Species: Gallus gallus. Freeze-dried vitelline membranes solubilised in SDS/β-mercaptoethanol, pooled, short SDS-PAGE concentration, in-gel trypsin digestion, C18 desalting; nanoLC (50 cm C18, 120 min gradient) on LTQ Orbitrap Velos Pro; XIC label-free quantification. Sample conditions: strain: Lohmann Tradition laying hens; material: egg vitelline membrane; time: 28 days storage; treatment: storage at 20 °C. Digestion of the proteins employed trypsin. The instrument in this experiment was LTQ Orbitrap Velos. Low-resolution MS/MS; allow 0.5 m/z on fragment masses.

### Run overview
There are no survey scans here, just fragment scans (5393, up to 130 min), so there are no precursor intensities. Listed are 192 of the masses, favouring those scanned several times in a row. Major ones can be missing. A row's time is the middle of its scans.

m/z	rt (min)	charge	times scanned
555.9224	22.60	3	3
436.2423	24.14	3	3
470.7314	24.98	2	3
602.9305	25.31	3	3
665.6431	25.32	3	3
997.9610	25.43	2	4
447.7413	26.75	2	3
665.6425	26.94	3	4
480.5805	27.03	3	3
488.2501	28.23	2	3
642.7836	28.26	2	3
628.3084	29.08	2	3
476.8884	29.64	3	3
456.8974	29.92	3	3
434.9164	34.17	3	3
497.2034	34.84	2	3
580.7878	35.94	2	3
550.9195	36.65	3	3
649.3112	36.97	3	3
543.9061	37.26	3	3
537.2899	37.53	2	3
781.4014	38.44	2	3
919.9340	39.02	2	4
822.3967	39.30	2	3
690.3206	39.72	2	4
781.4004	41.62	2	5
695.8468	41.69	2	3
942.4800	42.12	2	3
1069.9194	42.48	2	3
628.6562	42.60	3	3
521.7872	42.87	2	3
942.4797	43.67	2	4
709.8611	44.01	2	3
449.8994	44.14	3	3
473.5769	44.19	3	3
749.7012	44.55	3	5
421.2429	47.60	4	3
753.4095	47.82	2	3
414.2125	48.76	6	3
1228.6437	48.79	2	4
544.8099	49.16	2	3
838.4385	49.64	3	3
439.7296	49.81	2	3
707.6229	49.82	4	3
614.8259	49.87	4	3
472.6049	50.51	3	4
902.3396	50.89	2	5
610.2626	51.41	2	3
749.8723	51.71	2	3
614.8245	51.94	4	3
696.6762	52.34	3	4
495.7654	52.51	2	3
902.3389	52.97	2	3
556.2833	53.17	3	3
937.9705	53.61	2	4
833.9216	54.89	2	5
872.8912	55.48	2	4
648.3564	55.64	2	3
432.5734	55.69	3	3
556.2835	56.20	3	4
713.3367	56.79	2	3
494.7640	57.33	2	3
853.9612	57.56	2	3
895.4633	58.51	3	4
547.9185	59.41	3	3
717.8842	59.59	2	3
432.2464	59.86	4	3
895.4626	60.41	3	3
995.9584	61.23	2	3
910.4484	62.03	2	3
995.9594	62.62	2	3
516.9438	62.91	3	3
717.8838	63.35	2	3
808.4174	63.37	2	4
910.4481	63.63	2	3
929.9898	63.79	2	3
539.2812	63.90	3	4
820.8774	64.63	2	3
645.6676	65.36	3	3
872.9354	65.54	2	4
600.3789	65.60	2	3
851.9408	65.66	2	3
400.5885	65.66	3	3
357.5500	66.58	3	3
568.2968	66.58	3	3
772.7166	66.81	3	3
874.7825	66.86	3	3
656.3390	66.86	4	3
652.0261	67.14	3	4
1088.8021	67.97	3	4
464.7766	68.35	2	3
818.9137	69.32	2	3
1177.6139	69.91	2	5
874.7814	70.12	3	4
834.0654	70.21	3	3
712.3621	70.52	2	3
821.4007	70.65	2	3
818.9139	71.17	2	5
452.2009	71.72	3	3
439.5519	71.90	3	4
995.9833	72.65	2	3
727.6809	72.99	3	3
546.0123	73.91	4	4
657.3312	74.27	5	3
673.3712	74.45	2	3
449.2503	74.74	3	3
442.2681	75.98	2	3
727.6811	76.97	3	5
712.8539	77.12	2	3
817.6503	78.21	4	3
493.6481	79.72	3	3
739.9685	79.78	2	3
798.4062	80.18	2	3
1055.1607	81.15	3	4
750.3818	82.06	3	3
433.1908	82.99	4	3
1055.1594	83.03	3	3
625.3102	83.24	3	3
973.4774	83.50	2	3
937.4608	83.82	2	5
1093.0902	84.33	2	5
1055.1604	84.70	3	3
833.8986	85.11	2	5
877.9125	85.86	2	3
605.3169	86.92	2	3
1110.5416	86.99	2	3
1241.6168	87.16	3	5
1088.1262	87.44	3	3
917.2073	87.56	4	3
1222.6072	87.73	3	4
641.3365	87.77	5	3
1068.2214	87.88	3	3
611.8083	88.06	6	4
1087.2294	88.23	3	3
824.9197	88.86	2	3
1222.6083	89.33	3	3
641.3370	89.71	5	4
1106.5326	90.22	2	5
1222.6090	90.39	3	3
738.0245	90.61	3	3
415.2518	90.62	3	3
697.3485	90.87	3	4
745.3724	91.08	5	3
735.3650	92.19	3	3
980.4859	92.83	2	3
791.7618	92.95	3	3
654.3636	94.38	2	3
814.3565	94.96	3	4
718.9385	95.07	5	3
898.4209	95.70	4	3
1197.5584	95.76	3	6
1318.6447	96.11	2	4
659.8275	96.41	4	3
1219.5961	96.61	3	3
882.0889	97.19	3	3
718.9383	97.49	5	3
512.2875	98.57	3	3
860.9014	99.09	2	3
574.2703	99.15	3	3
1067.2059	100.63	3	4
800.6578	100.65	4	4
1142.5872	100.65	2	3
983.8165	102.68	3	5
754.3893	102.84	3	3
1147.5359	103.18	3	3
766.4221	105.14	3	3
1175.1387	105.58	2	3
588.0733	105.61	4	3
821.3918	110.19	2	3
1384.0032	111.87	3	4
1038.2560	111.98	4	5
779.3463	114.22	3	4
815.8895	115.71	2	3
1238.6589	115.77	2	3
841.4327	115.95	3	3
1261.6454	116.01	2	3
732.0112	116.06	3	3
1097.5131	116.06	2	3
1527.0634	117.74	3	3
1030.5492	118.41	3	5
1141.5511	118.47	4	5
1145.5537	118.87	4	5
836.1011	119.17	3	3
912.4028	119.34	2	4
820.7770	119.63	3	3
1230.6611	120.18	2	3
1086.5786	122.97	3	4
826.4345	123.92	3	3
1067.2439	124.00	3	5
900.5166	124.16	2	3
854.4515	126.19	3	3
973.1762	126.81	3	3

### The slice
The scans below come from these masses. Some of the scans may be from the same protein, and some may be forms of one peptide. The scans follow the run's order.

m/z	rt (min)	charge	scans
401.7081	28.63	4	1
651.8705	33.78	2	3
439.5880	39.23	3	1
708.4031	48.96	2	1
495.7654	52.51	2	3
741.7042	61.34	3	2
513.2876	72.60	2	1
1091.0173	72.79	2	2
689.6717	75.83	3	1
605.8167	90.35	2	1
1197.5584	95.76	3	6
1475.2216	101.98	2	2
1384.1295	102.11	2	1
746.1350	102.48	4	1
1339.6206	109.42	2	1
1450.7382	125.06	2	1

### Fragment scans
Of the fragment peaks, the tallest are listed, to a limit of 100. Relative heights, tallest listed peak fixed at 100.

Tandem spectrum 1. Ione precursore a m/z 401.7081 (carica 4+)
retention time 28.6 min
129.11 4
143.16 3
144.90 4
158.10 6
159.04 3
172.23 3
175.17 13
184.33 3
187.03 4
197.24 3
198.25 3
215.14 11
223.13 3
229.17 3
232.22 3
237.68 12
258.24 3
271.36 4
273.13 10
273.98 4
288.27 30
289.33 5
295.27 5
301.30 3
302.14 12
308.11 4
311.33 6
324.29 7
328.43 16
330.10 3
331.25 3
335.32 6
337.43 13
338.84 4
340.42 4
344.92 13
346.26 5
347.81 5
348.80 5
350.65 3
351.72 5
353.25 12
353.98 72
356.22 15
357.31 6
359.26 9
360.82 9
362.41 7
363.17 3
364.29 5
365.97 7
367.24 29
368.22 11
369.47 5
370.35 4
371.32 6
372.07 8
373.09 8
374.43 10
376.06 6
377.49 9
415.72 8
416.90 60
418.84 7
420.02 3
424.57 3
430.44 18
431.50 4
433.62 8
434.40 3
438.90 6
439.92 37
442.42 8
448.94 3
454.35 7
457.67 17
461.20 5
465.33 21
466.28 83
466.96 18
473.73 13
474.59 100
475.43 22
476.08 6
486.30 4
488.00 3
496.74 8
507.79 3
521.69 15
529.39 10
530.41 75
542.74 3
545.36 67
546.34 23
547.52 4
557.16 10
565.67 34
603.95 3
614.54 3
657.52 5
What it could be:
1. NRC[Carbamidomethyl]KGTDVQAWIR - near certain, 99%
Source protein: Lysozyme C (LYZ, P00698)
Matched peaks: y_1 = 175.17, y_2 = 288.27, y_3 = 474.59, y_3^2+ = 237.68, y_4 = 545.36, y_5^2+ = 337.43, b_6^2+ = 359.26, b_7^2+ = 416.90, b_8^2+ = 466.28, b_9^2+ = 530.41, b_9^3+ = 353.98, b_10^2+ = 565.67, b_11^3+ = 439.92, y_3 iso1 = 475.43, y_4 iso1 = 546.34

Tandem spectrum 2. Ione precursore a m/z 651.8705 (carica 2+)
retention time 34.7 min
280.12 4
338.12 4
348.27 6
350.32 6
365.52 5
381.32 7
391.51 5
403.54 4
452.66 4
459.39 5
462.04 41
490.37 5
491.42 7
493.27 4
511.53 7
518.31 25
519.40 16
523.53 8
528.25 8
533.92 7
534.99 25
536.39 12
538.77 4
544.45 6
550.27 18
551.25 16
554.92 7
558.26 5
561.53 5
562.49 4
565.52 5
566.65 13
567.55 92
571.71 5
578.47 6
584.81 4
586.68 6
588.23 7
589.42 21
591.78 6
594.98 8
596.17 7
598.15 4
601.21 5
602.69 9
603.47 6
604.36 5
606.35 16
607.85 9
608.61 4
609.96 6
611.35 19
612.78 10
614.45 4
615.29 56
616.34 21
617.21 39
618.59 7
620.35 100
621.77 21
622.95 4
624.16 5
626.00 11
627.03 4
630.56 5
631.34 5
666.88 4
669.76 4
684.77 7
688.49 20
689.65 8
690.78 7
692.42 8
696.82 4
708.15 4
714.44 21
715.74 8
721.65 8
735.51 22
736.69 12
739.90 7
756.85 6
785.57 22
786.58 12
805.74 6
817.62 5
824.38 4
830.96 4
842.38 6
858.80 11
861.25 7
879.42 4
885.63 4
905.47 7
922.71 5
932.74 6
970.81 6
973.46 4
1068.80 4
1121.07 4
What it could be:
1. VAPLHAVPM[Oxidation]PVR - near certain, 98%
Source protein: a variant or close relative of OvoglobulinG2 type AA (G2, I0J172)
Matched peaks: y_5 = 615.29, y_6 = 714.44, y_8^2+ = 462.04, y_11^2+ = 602.69, b_4 = 381.32, b_6 = 589.42, b_7 = 688.49, a_5 = 490.37, y_4 or b_5 = 518.31, y_7 or b_8 = 785.57, y_5 iso1 = 616.34, b_7 iso1 = 689.65

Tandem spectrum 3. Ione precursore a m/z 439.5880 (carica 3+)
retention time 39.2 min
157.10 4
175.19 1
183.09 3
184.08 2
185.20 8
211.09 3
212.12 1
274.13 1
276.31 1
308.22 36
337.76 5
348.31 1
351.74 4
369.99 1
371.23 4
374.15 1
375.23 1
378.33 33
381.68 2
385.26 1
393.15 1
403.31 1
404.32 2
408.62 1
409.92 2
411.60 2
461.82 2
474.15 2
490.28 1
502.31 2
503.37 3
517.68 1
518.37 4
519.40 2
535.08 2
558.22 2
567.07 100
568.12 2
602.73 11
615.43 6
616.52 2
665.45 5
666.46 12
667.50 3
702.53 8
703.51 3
What it could be:
1. IAPLHAVPM[Oxidation]PVR - near certain, 98%
Source protein: OvoglobulinG2 type AA (G2, I0J172)
Matched peaks: y_3 = 371.23, y_5 = 615.43, y_8^2+ = 461.82, y_10^2+ = 567.07, y_10^3+ = 378.33, y_11^2+ = 602.73, b_2 = 185.20, b_7 = 702.53, b_7^2+ = 351.74, y_5^2+ or y_8^3+ = 308.22, y_5 iso1 = 616.52, b_7 iso1 = 703.51

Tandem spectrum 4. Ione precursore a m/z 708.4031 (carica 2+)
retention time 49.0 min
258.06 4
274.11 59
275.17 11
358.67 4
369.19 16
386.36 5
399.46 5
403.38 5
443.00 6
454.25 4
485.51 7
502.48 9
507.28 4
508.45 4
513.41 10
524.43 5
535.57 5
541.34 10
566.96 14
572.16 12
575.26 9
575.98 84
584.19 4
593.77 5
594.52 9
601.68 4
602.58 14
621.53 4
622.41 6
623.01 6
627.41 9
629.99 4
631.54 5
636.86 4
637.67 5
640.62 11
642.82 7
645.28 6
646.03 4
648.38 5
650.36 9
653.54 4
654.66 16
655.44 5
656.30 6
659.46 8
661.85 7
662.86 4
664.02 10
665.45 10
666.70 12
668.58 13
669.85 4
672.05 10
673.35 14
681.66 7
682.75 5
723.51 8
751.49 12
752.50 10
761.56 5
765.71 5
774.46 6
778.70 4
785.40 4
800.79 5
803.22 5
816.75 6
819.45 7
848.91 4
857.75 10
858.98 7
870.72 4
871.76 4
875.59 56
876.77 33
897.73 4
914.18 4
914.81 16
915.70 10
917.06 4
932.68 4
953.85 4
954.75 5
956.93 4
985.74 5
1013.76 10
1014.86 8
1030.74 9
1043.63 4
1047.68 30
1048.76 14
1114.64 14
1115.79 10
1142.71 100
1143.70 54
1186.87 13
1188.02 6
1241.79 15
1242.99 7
What it could be:
1. VLRD[Carbamidomethyl]PIYVEVR - very likely, 90%
Source protein: Zona pellucida glycoprotein 1 (ZP1, A0A8V0Z7G6)
Matched peaks: y_2 = 274.11, y_3 = 403.38, y_4 = 502.48, y_5 = 665.45, y_7 = 875.59, y_8 = 1047.68, y_9^2+ = 602.58, b_4 = 541.34, b_6 = 751.49, b_8 = 1013.76, b_9 = 1142.71, b_10 = 1241.79, y_3-17 = 386.36, y_5-17 = 648.38, y_6-17 = 761.56, a_4 = 513.41, a_6 = 723.51, y_7 iso1 = 876.77, y_8 iso1 = 1048.76, b_9 iso1 = 1143.70, b_10 iso1 = 1242.99

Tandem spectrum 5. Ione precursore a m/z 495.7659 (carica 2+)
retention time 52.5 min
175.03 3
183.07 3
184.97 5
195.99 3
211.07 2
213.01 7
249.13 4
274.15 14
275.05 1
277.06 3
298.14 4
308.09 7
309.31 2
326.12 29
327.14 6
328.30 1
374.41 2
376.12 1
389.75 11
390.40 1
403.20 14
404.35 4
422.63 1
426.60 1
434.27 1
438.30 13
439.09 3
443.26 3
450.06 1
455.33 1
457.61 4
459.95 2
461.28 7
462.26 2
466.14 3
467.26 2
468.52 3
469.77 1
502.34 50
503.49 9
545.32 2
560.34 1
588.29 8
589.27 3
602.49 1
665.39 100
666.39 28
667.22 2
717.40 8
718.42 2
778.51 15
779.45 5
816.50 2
Against scan 4, this peptide measures about 425.27 Da lighter. Recurring here: that scan's y_2, y_3, y_4 and y_5. Shifted by that mass, divided by the ion's charge: scan 4's b_6 to 326.12 (b_3 here), b_8 to 588.29 (b_5 here), b_9 to 717.40 (b_6 here), y_9^2+ to 389.75 (y_6^2+ here).
What it could be:
1. DPIYVEVR - near certain, 99%
Source protein: Zona pellucida glycoprotein 1 (ZP1, A0A8V0Z7G6)
Matched peaks: y_1 = 175.03, y_2 = 274.15, y_3 = 403.20, y_4 = 502.34, y_5 = 665.39, y_6 = 778.51, y_6^2+ = 389.75, y_7^2+ = 438.30, b_2 = 213.01, b_3 = 326.12, b_5 = 588.29, b_6 = 717.40, b_3-18 = 308.09, a_2 = 184.97, a_3 = 298.14, a_4 = 461.28, y_3 iso1 = 404.35, y_4 iso1 = 503.49, b_5 iso1 = 589.27, y_5 iso1 = 666.39, b_6 iso1 = 718.42, y_6 iso1 = 779.45

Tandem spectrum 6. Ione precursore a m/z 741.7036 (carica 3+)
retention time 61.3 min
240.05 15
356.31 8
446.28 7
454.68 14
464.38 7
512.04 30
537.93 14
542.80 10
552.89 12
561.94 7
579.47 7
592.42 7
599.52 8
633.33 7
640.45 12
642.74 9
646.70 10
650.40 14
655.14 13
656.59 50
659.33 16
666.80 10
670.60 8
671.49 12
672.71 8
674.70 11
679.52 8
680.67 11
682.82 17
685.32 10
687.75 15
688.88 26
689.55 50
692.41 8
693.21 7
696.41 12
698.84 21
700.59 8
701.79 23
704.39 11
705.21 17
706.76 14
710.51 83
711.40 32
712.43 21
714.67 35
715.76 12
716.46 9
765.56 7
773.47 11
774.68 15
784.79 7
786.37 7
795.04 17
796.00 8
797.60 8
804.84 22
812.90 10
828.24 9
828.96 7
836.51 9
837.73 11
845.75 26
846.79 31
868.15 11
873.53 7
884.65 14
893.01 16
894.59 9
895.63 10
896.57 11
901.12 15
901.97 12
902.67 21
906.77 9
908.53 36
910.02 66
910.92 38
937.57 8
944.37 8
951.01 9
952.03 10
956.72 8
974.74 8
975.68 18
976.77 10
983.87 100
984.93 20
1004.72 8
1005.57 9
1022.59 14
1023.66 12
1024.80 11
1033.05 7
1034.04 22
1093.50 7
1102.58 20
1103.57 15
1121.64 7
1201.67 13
What it could be:
1. GTVFETC[Carbamidomethyl]HAVVNPTPFYKR - near certain, 99%
Source protein: Mucin-6 (MUC6, F1NBL0)
Matched peaks: y_5 = 710.51, y_7 = 908.53, y_8 = 1022.59, y_8^2+ = 512.04, y_9 = 1121.64, y_11^2+ = 646.70, y_12^2+ = 714.67, y_13^2+ = 795.04, y_14^2+ = 845.75, y_15^2+ = 910.02, y_16^2+ = 983.87, y_17^2+ = 1033.05, b_10 = 1102.58, b_11 = 1201.67, y_5-18 = 692.41, y_8-18 = 1004.72, y_8-17 = 1005.57, b_11-18^2+ = 592.42, y_5 iso1 = 711.40, y_8 iso1 = 1023.66, b_10 iso1 = 1103.57

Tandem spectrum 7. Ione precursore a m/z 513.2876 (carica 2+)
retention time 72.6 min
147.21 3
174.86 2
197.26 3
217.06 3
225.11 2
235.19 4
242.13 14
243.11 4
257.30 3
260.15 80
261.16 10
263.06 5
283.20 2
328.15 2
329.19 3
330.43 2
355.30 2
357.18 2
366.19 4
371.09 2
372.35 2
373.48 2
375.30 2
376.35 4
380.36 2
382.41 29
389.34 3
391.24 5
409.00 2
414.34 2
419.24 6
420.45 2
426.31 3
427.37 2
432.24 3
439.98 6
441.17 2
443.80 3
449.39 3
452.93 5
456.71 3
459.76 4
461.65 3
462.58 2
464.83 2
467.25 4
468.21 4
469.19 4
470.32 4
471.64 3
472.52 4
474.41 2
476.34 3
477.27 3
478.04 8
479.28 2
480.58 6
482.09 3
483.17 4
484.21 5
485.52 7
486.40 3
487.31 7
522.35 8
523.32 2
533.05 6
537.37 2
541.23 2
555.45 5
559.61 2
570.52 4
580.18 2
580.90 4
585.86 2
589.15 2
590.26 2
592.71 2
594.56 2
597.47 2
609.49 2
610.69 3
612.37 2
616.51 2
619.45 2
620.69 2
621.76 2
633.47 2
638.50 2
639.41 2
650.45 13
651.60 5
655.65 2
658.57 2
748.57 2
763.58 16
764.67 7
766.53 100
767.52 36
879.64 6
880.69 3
What it could be:
1. FDIKFDIK - near certain, 98%
Source protein: ATPase Na+/K+ transporting subunit beta 1 (ATP1B1, A0A8V0XKS4)
Matched peaks: y_1 = 147.21, y_2 = 260.15, y_4 = 522.35, y_5 = 650.45, y_6 = 763.58, y_6^2+ = 382.41, b_2 = 263.06, b_3 = 376.35, b_6 = 766.53, b_7 = 879.64, y_2-18 = 242.13, b_4-17 = 487.31, a_2 = 235.19, y_4 iso1 = 523.32, y_6 iso1 = 764.67, b_6 iso1 = 767.52, b_7 iso1 = 880.69

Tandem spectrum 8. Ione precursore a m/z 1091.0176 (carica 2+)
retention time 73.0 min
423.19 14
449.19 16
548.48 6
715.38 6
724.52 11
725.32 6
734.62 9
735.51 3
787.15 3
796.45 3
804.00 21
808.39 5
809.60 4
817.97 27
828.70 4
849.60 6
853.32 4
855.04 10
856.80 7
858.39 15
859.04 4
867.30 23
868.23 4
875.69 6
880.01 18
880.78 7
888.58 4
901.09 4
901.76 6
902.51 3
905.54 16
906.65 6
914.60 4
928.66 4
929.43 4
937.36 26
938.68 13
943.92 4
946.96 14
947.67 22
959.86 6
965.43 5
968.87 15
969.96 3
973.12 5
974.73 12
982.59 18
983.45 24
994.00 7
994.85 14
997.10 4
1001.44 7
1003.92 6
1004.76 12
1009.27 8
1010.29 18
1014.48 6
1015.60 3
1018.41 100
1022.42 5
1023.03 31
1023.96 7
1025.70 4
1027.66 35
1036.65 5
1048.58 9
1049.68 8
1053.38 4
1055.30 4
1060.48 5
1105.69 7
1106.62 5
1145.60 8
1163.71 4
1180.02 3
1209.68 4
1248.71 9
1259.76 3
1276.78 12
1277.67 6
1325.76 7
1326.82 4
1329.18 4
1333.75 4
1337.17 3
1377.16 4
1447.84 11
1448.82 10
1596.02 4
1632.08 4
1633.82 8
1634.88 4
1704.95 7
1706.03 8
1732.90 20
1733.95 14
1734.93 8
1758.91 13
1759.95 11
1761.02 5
What it could be:
1. HGLDNYRGYSLGNWVC[Carbamidomethyl]AAK - near certain, 99%
Source protein: Lysozyme C (LYZ, P00698)
Matched peaks: y_4 = 449.19, y_5 = 548.48, y_6 = 734.62, y_8 = 905.54, y_9 = 1018.41, y_10 = 1105.69, y_12 = 1325.76, y_15 = 1758.91, y_15^2+ = 880.01, y_16^2+ = 937.36, y_17^2+ = 994.00, b_4 = 423.19, b_10 = 1163.71, b_11 = 1276.78, b_12 = 1333.75, b_13 = 1447.84, b_13^2+ = 724.52, b_14 = 1633.82, b_15 = 1732.90, b_16^2+ = 946.96, b_17^2+ = 982.59, b_10-18 = 1145.60, b_11-17 = 1259.76, a_9 = 1048.58, a_11 = 1248.71, y_6 iso1 = 735.51, y_8 iso1 = 906.65, y_10 iso1 = 1106.62, b_11 iso1 = 1277.67, y_12 iso1 = 1326.82, b_13 iso1 = 1448.82, b_14 iso1 = 1634.88, b_15 iso1 = 1733.95, y_15 iso1 = 1759.95

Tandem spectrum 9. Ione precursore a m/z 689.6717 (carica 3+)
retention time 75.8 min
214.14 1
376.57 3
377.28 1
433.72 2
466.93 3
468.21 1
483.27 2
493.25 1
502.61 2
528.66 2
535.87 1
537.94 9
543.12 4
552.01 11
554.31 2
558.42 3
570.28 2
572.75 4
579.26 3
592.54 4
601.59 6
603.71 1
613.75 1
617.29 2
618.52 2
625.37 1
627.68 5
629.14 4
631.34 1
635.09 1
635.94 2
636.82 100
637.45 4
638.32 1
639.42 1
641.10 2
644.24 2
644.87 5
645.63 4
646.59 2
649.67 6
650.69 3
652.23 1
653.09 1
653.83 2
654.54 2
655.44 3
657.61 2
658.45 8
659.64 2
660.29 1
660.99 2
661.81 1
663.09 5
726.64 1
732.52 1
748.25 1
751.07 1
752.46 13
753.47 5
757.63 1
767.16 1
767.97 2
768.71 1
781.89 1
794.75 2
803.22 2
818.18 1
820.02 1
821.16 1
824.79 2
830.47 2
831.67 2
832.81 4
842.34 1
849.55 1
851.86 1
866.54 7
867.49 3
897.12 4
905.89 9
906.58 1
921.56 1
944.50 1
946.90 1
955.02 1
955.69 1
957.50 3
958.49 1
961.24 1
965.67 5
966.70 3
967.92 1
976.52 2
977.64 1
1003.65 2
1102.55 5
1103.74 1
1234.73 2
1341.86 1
Compared with scan 6, this peptide measures about 156.10 Da lighter. Recurring here: scan 6's b_10. Moved by the same mass, divided by the ion's charge: that scan's y_7 to 752.46 (y_6 here), y_8 to 866.54 (y_7 here), y_9 to 965.67 (y_8 here), y_12^2+ to 636.82 (y_11^2+ here), y_16^2+ to 905.89 (y_15^2+ here).
What it could be:
1. GTVFETC[Carbamidomethyl]HAVVNPTPFYK - near certain, 99%
Source protein: Mucin-6 (MUC6, F1NBL0)
Matched peaks: y_5 = 655.44, y_6 = 752.46, y_7 = 866.54, y_8 = 965.67, y_11^2+ = 636.82, y_15^2+ = 905.89, b_8^2+ = 466.93, b_9 = 1003.65, b_10 = 1102.55, b_10^2+ = 552.01, b_11^2+ = 601.59, b_12^2+ = 658.45, b_11-18^2+ = 592.54, y_6 iso1 = 753.47, y_7 iso1 = 867.49, y_8 iso1 = 966.70, b_10 iso1 = 1103.74

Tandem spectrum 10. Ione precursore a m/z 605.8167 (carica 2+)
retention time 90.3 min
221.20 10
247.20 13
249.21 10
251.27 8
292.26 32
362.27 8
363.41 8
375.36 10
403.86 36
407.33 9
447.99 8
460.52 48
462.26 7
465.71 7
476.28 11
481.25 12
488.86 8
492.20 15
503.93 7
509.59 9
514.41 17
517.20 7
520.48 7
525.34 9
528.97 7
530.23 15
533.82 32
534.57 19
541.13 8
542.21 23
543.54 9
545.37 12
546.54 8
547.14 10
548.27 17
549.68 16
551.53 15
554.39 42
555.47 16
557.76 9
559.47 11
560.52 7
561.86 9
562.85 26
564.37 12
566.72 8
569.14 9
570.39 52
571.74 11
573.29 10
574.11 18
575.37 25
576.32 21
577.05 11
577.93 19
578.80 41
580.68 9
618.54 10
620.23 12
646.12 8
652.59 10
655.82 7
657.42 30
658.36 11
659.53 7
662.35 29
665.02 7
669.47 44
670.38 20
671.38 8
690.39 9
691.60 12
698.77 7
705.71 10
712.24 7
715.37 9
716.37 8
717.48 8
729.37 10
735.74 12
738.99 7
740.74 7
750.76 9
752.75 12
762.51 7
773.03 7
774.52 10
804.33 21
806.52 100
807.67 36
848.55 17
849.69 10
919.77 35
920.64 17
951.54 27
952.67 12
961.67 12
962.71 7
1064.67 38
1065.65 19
What it could be:
1. SGFLHDFFIK - near certain, 99%
Source protein: Bactericidal permeability-increasing protein (BPIFCB, A0A8V0YZ43)
Matched peaks: y_3 = 407.33, y_4 = 554.39, y_5 = 669.47, y_6 = 806.52, y_6^2+ = 403.86, y_7 = 919.77, y_7^2+ = 460.52, y_8^2+ = 533.82, b_3 = 292.26, b_6 = 657.42, b_8 = 951.54, b_9 = 1064.67, y_4 iso1 = 555.47, b_6 iso1 = 658.36, y_5 iso1 = 670.38, y_6 iso1 = 807.67, y_7 iso1 = 920.64, b_8 iso1 = 952.67, b_9 iso1 = 1065.65

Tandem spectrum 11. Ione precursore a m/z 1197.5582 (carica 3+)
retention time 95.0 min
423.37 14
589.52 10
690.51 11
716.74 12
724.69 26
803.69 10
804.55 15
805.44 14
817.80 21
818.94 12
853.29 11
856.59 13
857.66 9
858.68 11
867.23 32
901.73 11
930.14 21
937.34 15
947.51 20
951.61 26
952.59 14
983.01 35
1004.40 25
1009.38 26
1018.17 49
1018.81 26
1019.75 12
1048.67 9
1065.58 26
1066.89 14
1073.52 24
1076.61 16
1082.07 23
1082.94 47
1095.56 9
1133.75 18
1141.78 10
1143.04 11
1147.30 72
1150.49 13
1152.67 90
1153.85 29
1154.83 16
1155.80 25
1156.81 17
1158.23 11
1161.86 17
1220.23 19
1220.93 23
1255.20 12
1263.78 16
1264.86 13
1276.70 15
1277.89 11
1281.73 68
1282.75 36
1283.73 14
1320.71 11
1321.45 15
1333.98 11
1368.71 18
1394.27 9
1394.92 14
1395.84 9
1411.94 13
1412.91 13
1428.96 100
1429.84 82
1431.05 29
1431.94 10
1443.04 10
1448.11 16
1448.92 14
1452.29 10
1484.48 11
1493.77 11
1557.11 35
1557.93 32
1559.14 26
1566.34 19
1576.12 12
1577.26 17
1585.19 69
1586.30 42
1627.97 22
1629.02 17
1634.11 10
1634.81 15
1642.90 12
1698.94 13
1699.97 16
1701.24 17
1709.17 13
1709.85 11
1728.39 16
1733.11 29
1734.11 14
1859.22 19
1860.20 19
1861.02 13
Compared with scan 8, the neutral mass is about 1409.63 Da heavier. The peaks in common include scan 8's b_4, b_11, b_13^2+ and b_15. Moved by the same mass, divided by the ion's charge: scan 8's y_15^2+ to 1585.19 (y_27^2+ here).
What it could be:
1. HGLDNYRGYSLGNWVC[Carbamidomethyl]AAKFESNFNTQATNR - near certain, 99%
Source protein: Lysozyme C (LYZ, P00698)
Matched peaks: y_5 = 589.52, y_6 = 690.51, y_7 = 804.55, y_8 = 951.61, y_9 = 1065.58, y_10 = 1152.67, y_11 = 1281.73, y_12 = 1428.96, y_14 = 1627.97, y_20^2+ = 1158.23, y_27^2+ = 1585.19, b_4 = 423.37, b_7 = 856.59, b_9 = 1076.61, b_11 = 1276.70, b_13^2+ = 724.69, b_14^2+ = 817.80, b_15 = 1733.11, b_15^2+ = 867.23, b_18^2+ = 1018.17, b_19^2+ = 1082.07, b_20^2+ = 1155.80, b_21^2+ = 1220.23, b_23^2+ = 1320.71, b_24^2+ = 1394.27, b_30^2+ = 1709.17, y_16^2+ or b_24^3+ = 930.14, y_9-17 or a_9 = 1048.67, b_22^2+ or y_11-18 = 1263.78, y_13 or b_27-18^2+ = 1557.11, y_15 or y_29^2+ = 1698.94, b_7 iso1 = 857.66, y_8 iso1 = 952.59, y_10 iso1 = 1153.85, b_11 iso1 = 1277.89, y_11 iso1 = 1282.75, y_12 iso1 = 1429.84, y_14 iso1 = 1629.02, b_15 iso1 = 1734.11

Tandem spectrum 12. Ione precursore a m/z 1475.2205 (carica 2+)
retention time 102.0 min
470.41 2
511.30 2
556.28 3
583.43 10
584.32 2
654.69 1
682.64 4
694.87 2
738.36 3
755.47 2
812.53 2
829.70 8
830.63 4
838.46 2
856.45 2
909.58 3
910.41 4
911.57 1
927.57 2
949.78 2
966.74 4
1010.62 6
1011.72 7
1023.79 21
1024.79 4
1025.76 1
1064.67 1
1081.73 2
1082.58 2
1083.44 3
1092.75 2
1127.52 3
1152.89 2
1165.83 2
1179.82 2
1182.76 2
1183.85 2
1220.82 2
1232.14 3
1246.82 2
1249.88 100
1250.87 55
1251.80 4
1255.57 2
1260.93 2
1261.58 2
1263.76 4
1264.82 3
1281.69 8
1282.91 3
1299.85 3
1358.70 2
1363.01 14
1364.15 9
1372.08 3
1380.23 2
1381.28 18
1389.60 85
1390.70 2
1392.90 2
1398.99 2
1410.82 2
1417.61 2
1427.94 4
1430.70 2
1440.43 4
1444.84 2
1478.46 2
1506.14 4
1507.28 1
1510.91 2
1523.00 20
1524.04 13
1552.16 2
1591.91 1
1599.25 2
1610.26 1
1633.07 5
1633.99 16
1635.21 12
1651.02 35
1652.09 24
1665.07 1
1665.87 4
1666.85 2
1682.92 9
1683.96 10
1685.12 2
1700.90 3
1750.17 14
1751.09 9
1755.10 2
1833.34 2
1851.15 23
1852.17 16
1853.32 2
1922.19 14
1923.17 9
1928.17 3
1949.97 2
What it could be:
1. ATPC[Carbamidomethyl]YYGNTATVQC[Carbamidomethyl]LPEGHFVLVVPR - near certain, 99%
Source protein: Zona pellucida glycoprotein 1 (ZP1, A0A8V0Z7G6)
Matched peaks: y_5 = 583.43, y_6 = 682.64, y_7 = 829.70, y_8 = 966.74, y_9 = 1023.79, y_10 = 1152.89, y_11 = 1249.88, y_12 = 1363.01, y_13 = 1523.00, y_14 = 1651.02, y_15 = 1750.17, y_16 = 1851.15, y_17 = 1922.19, y_24^2+ = 1389.60, b_8 = 927.57, b_12 = 1299.85, b_15 = 1700.90, y_14-18 = 1633.07, y_14-17 = 1633.99, b_6-18 = 738.36, b_8-18 = 909.58, b_8-17 = 910.41, b_9-18 = 1010.62, b_10-17 = 1082.58, b_11-18 = 1182.76, b_12-18 = 1281.69, b_15-18 = 1682.92, y_5 iso1 = 584.32, y_7 iso1 = 830.63, b_8-17 iso1 = 911.57, y_9 iso1 = 1024.79, y_11 iso1 = 1250.87, y_12 iso1 = 1364.15, y_13 iso1 = 1524.04, y_14 iso1 = 1652.09, b_15-18 iso1 = 1683.96, y_15 iso1 = 1751.09, y_16 iso1 = 1852.17, y_17 iso1 = 1923.17

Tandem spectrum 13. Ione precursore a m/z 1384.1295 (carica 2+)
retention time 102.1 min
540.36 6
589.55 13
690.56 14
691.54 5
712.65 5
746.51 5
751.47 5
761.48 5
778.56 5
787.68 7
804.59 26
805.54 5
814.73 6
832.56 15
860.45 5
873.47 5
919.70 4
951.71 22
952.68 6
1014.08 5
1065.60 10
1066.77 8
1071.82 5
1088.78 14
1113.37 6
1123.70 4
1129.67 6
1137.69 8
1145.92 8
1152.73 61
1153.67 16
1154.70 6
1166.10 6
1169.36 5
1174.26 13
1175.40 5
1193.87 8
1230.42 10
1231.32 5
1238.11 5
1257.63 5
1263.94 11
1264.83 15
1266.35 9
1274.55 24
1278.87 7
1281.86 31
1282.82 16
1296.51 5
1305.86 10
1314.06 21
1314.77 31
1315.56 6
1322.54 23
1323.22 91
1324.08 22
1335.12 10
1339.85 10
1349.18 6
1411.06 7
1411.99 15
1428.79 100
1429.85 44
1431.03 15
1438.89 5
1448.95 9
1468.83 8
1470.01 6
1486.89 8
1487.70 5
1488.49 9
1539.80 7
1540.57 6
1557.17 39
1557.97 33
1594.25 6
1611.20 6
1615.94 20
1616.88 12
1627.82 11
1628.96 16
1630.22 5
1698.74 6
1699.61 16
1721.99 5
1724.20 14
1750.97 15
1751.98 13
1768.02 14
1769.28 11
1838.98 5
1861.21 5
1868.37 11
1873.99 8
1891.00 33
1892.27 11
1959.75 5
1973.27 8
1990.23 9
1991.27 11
What it could be: no peptide assigned

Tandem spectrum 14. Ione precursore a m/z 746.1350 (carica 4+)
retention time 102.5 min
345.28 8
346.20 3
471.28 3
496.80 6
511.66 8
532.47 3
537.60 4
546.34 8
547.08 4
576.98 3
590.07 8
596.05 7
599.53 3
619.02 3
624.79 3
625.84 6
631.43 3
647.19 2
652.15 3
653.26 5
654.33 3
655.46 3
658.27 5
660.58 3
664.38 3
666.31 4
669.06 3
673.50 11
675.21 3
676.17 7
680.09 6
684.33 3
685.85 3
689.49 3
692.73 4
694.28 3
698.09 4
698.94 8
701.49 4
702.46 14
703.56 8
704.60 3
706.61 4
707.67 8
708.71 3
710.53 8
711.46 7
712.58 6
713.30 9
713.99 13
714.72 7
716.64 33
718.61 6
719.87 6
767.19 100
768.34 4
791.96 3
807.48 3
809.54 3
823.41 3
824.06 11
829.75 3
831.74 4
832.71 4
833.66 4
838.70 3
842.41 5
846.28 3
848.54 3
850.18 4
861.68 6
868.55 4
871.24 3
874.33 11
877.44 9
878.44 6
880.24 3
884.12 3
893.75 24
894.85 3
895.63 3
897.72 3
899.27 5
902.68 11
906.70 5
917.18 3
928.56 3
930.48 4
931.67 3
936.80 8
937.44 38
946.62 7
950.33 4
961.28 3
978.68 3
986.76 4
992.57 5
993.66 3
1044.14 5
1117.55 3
What it could be:
1. SRVQC[Carbamidomethyl]VFDVSGTLPPEEASLVYFPKR - near certain, 99%
Source protein: Olfactomedin-like protein 3 (OLFML3, Q25C36)
Matched peaks: y_6 = 809.54, y_13^2+ = 767.19, y_13^3+ = 511.66, y_15^2+ = 874.33, y_16^2+ = 902.68, b_4 = 471.28, b_7 = 877.44, b_10^2+ = 590.07, y_16-18^2+ = 893.75, b_6-17 = 713.30, b_13-18^2+ = 716.64, y_19^3+ or a_6 = 702.46, y_17-18^2+ or y_17-17^2+ = 937.44, b_7 iso1 = 878.44

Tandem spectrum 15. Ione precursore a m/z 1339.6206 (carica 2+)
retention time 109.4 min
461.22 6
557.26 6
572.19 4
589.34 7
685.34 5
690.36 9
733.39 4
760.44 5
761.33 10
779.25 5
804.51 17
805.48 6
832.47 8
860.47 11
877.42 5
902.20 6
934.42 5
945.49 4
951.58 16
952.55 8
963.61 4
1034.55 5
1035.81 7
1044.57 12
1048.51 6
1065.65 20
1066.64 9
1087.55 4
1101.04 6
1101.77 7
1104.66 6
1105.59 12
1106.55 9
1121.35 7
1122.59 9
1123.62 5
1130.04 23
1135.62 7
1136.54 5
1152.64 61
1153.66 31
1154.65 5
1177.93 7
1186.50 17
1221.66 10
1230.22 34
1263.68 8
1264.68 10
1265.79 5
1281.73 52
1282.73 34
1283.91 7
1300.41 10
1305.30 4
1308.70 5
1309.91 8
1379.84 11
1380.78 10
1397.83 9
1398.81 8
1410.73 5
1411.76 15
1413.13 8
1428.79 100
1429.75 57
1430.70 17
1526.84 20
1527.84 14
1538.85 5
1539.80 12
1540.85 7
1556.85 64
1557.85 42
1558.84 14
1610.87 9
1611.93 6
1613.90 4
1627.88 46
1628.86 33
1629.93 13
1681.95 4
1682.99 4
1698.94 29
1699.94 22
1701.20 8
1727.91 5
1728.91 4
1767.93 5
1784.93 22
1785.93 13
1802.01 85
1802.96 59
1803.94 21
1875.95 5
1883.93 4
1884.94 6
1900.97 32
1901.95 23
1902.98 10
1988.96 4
Against scan 11, the neutral mass is about 912.43 Da lighter. The peaks in common include scan 11's y_6, y_7, y_8, y_9, y_10, y_11, y_12 and y_14.
What it could be:
1. GYSLGNWVCAAKFESNFNTQATNR - near certain, 99%
Source protein: Lysozyme C (LYZ, P00698)
Matched peaks: y_5 = 589.34, y_6 = 690.36, y_7 = 804.51, y_8 = 951.58, y_9 = 1065.65, y_10 = 1152.64, y_11 = 1281.73, y_12 = 1428.79, y_13 = 1556.85, y_14 = 1627.88, y_15 = 1698.94, y_16 = 1802.01, y_17 = 1900.97, b_8 = 877.42, b_11 = 1122.59, b_13 = 1397.83, b_14 = 1526.84, b_15 = 1613.90, b_16 = 1727.91, b_18 = 1988.96, y_9-17 = 1048.51, y_10-17 = 1135.62, y_11-18 = 1263.68, y_11-17 = 1264.68, y_12-18 = 1410.73, y_12-17 = 1411.76, y_13-18 = 1538.85, y_13-17 = 1539.80, y_14-17 = 1610.87, y_15-17 = 1681.95, y_16-17 = 1784.93, y_17-17 = 1883.93, b_7-18 = 760.44, b_7-17 = 761.33, b_8-17 = 860.47, b_9-17 = 963.61, b_10-17 = 1034.55, b_11-18 = 1104.66, b_11-17 = 1105.59, b_13-18 = 1379.84, y_7 iso1 = 805.48, y_9 iso1 = 1066.64, b_11-17 iso1 = 1106.55, b_11 iso1 = 1123.62, y_10-17 iso1 = 1136.54, y_10 iso1 = 1153.66, y_11-17 iso1 = 1265.79, y_11 iso1 = 1282.73, b_13 iso1 = 1398.81, y_12 iso1 = 1429.75, b_14 iso1 = 1527.84, y_13-17 iso1 = 1540.85, y_13 iso1 = 1557.85, y_14-17 iso1 = 1611.93, y_14 iso1 = 1628.86, y_15-17 iso1 = 1682.99, y_15 iso1 = 1699.94, b_16 iso1 = 1728.91, y_16-17 iso1 = 1785.93, y_16 iso1 = 1802.96, y_17-17 iso1 = 1884.94, y_17 iso1 = 1901.95

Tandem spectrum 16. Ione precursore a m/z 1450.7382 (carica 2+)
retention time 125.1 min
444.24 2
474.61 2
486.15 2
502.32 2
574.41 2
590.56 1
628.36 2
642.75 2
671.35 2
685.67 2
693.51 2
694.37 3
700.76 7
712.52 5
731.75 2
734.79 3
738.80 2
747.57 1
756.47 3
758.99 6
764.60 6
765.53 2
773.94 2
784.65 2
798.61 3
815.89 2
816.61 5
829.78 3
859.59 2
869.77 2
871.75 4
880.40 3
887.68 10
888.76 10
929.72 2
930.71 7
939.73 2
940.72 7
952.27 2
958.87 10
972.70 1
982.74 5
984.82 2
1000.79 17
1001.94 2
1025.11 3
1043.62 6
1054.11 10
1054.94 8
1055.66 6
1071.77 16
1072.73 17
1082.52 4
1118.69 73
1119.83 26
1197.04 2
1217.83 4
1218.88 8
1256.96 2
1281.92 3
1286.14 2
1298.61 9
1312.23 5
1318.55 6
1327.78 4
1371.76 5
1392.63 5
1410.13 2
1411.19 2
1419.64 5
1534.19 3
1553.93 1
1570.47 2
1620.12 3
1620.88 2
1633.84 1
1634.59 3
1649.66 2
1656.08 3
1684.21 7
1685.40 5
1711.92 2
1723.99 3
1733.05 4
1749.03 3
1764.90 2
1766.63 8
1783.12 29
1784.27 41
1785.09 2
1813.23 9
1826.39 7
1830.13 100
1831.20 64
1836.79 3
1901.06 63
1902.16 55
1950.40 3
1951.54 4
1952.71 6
What it could be:
1. AALLEELFLAPVC[Carbamidomethyl]QQVPAWM[Oxidation]DDVLR - very likely, 90%
Source protein: OvoglobulinG2 type AA (G2, I0J172)
Matched peaks: y_4 = 502.32, y_6 = 764.60, y_9 = 1118.69, y_10 = 1217.83, y_14 = 1733.05, y_15 = 1830.13, y_16 = 1901.06, b_8 = 887.68, b_9 = 1000.79, b_10 = 1071.77, b_16 = 1783.12, y_11-18 = 1327.78, b_8-18 = 869.77, b_9-18 = 982.74, a_7 = 712.52, a_15 = 1656.08, y_6 iso1 = 765.53, b_9 iso1 = 1001.94, y_9 iso1 = 1119.83, y_15 iso1 = 1831.20, y_16 iso1 = 1902.16

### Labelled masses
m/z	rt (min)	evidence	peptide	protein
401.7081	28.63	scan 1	NRC[Carbamidomethyl]KGTDVQAWIR	LYZ
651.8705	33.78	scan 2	VAPLHAVPM[Oxidation]PVR	a variant or close relative of OvoglobulinG2 type AA (I0J172)
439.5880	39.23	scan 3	IAPLHAVPM[Oxidation]PVR	OvoglobulinG2 type AA (I0J172)
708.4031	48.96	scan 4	VLRD[Carbamidomethyl]PIYVEVR	ZP1
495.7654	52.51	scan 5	DPIYVEVR	ZP1
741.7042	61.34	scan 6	GTVFETC[Carbamidomethyl]HAVVNPTPFYKR	MUC6
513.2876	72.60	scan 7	FDIKFDIK	ATP1B1
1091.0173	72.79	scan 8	HGLDNYRGYSLGNWVC[Carbamidomethyl]AAK	LYZ
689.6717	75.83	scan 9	GTVFETC[Carbamidomethyl]HAVVNPTPFYK	MUC6
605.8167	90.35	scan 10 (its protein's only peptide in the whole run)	SGFLHDFFIK	BPIFCB (rests on one peptide)
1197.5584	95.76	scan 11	HGLDNYRGYSLGNWVC[Carbamidomethyl]AAKFESNFNTQATNR	LYZ
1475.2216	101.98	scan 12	ATPC[Carbamidomethyl]YYGNTATVQC[Carbamidomethyl]LPEGHFVLVVPR	ZP1
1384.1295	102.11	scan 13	unknown	-
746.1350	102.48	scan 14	SRVQC[Carbamidomethyl]VFDVSGTLPPEEASLVYFPKR	OLFML3
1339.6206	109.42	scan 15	GYSLGNWVCAAKFESNFNTQATNR	LYZ
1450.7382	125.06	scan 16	AALLEELFLAPVC[Carbamidomethyl]QQVPAWM[Oxidation]DDVLR	OvoglobulinG2 type AA (I0J172)

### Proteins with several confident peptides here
- Scans 1, 8, 11 and 15: 4 peptides of Lysozyme C (LYZ, P00698). These scans cover residues 33-63 and 131-143 of its 147 residues.
- Scans 2, 3 and 16: 3 peptides of OvoglobulinG2 type AA (G2, I0J172) or of its close relatives.
- Scans 4, 5 and 12: 3 peptides of Zona pellucida glycoprotein 1 (ZP1, A0A8V0Z7G6). These scans cover residues 679-704 and 842-852 of its 1100 residues.
- Scans 6 and 9: 2 peptides of Mucin-6 (MUC6, F1NBL0). These scans cover residues 554-572 of its 1185 residues.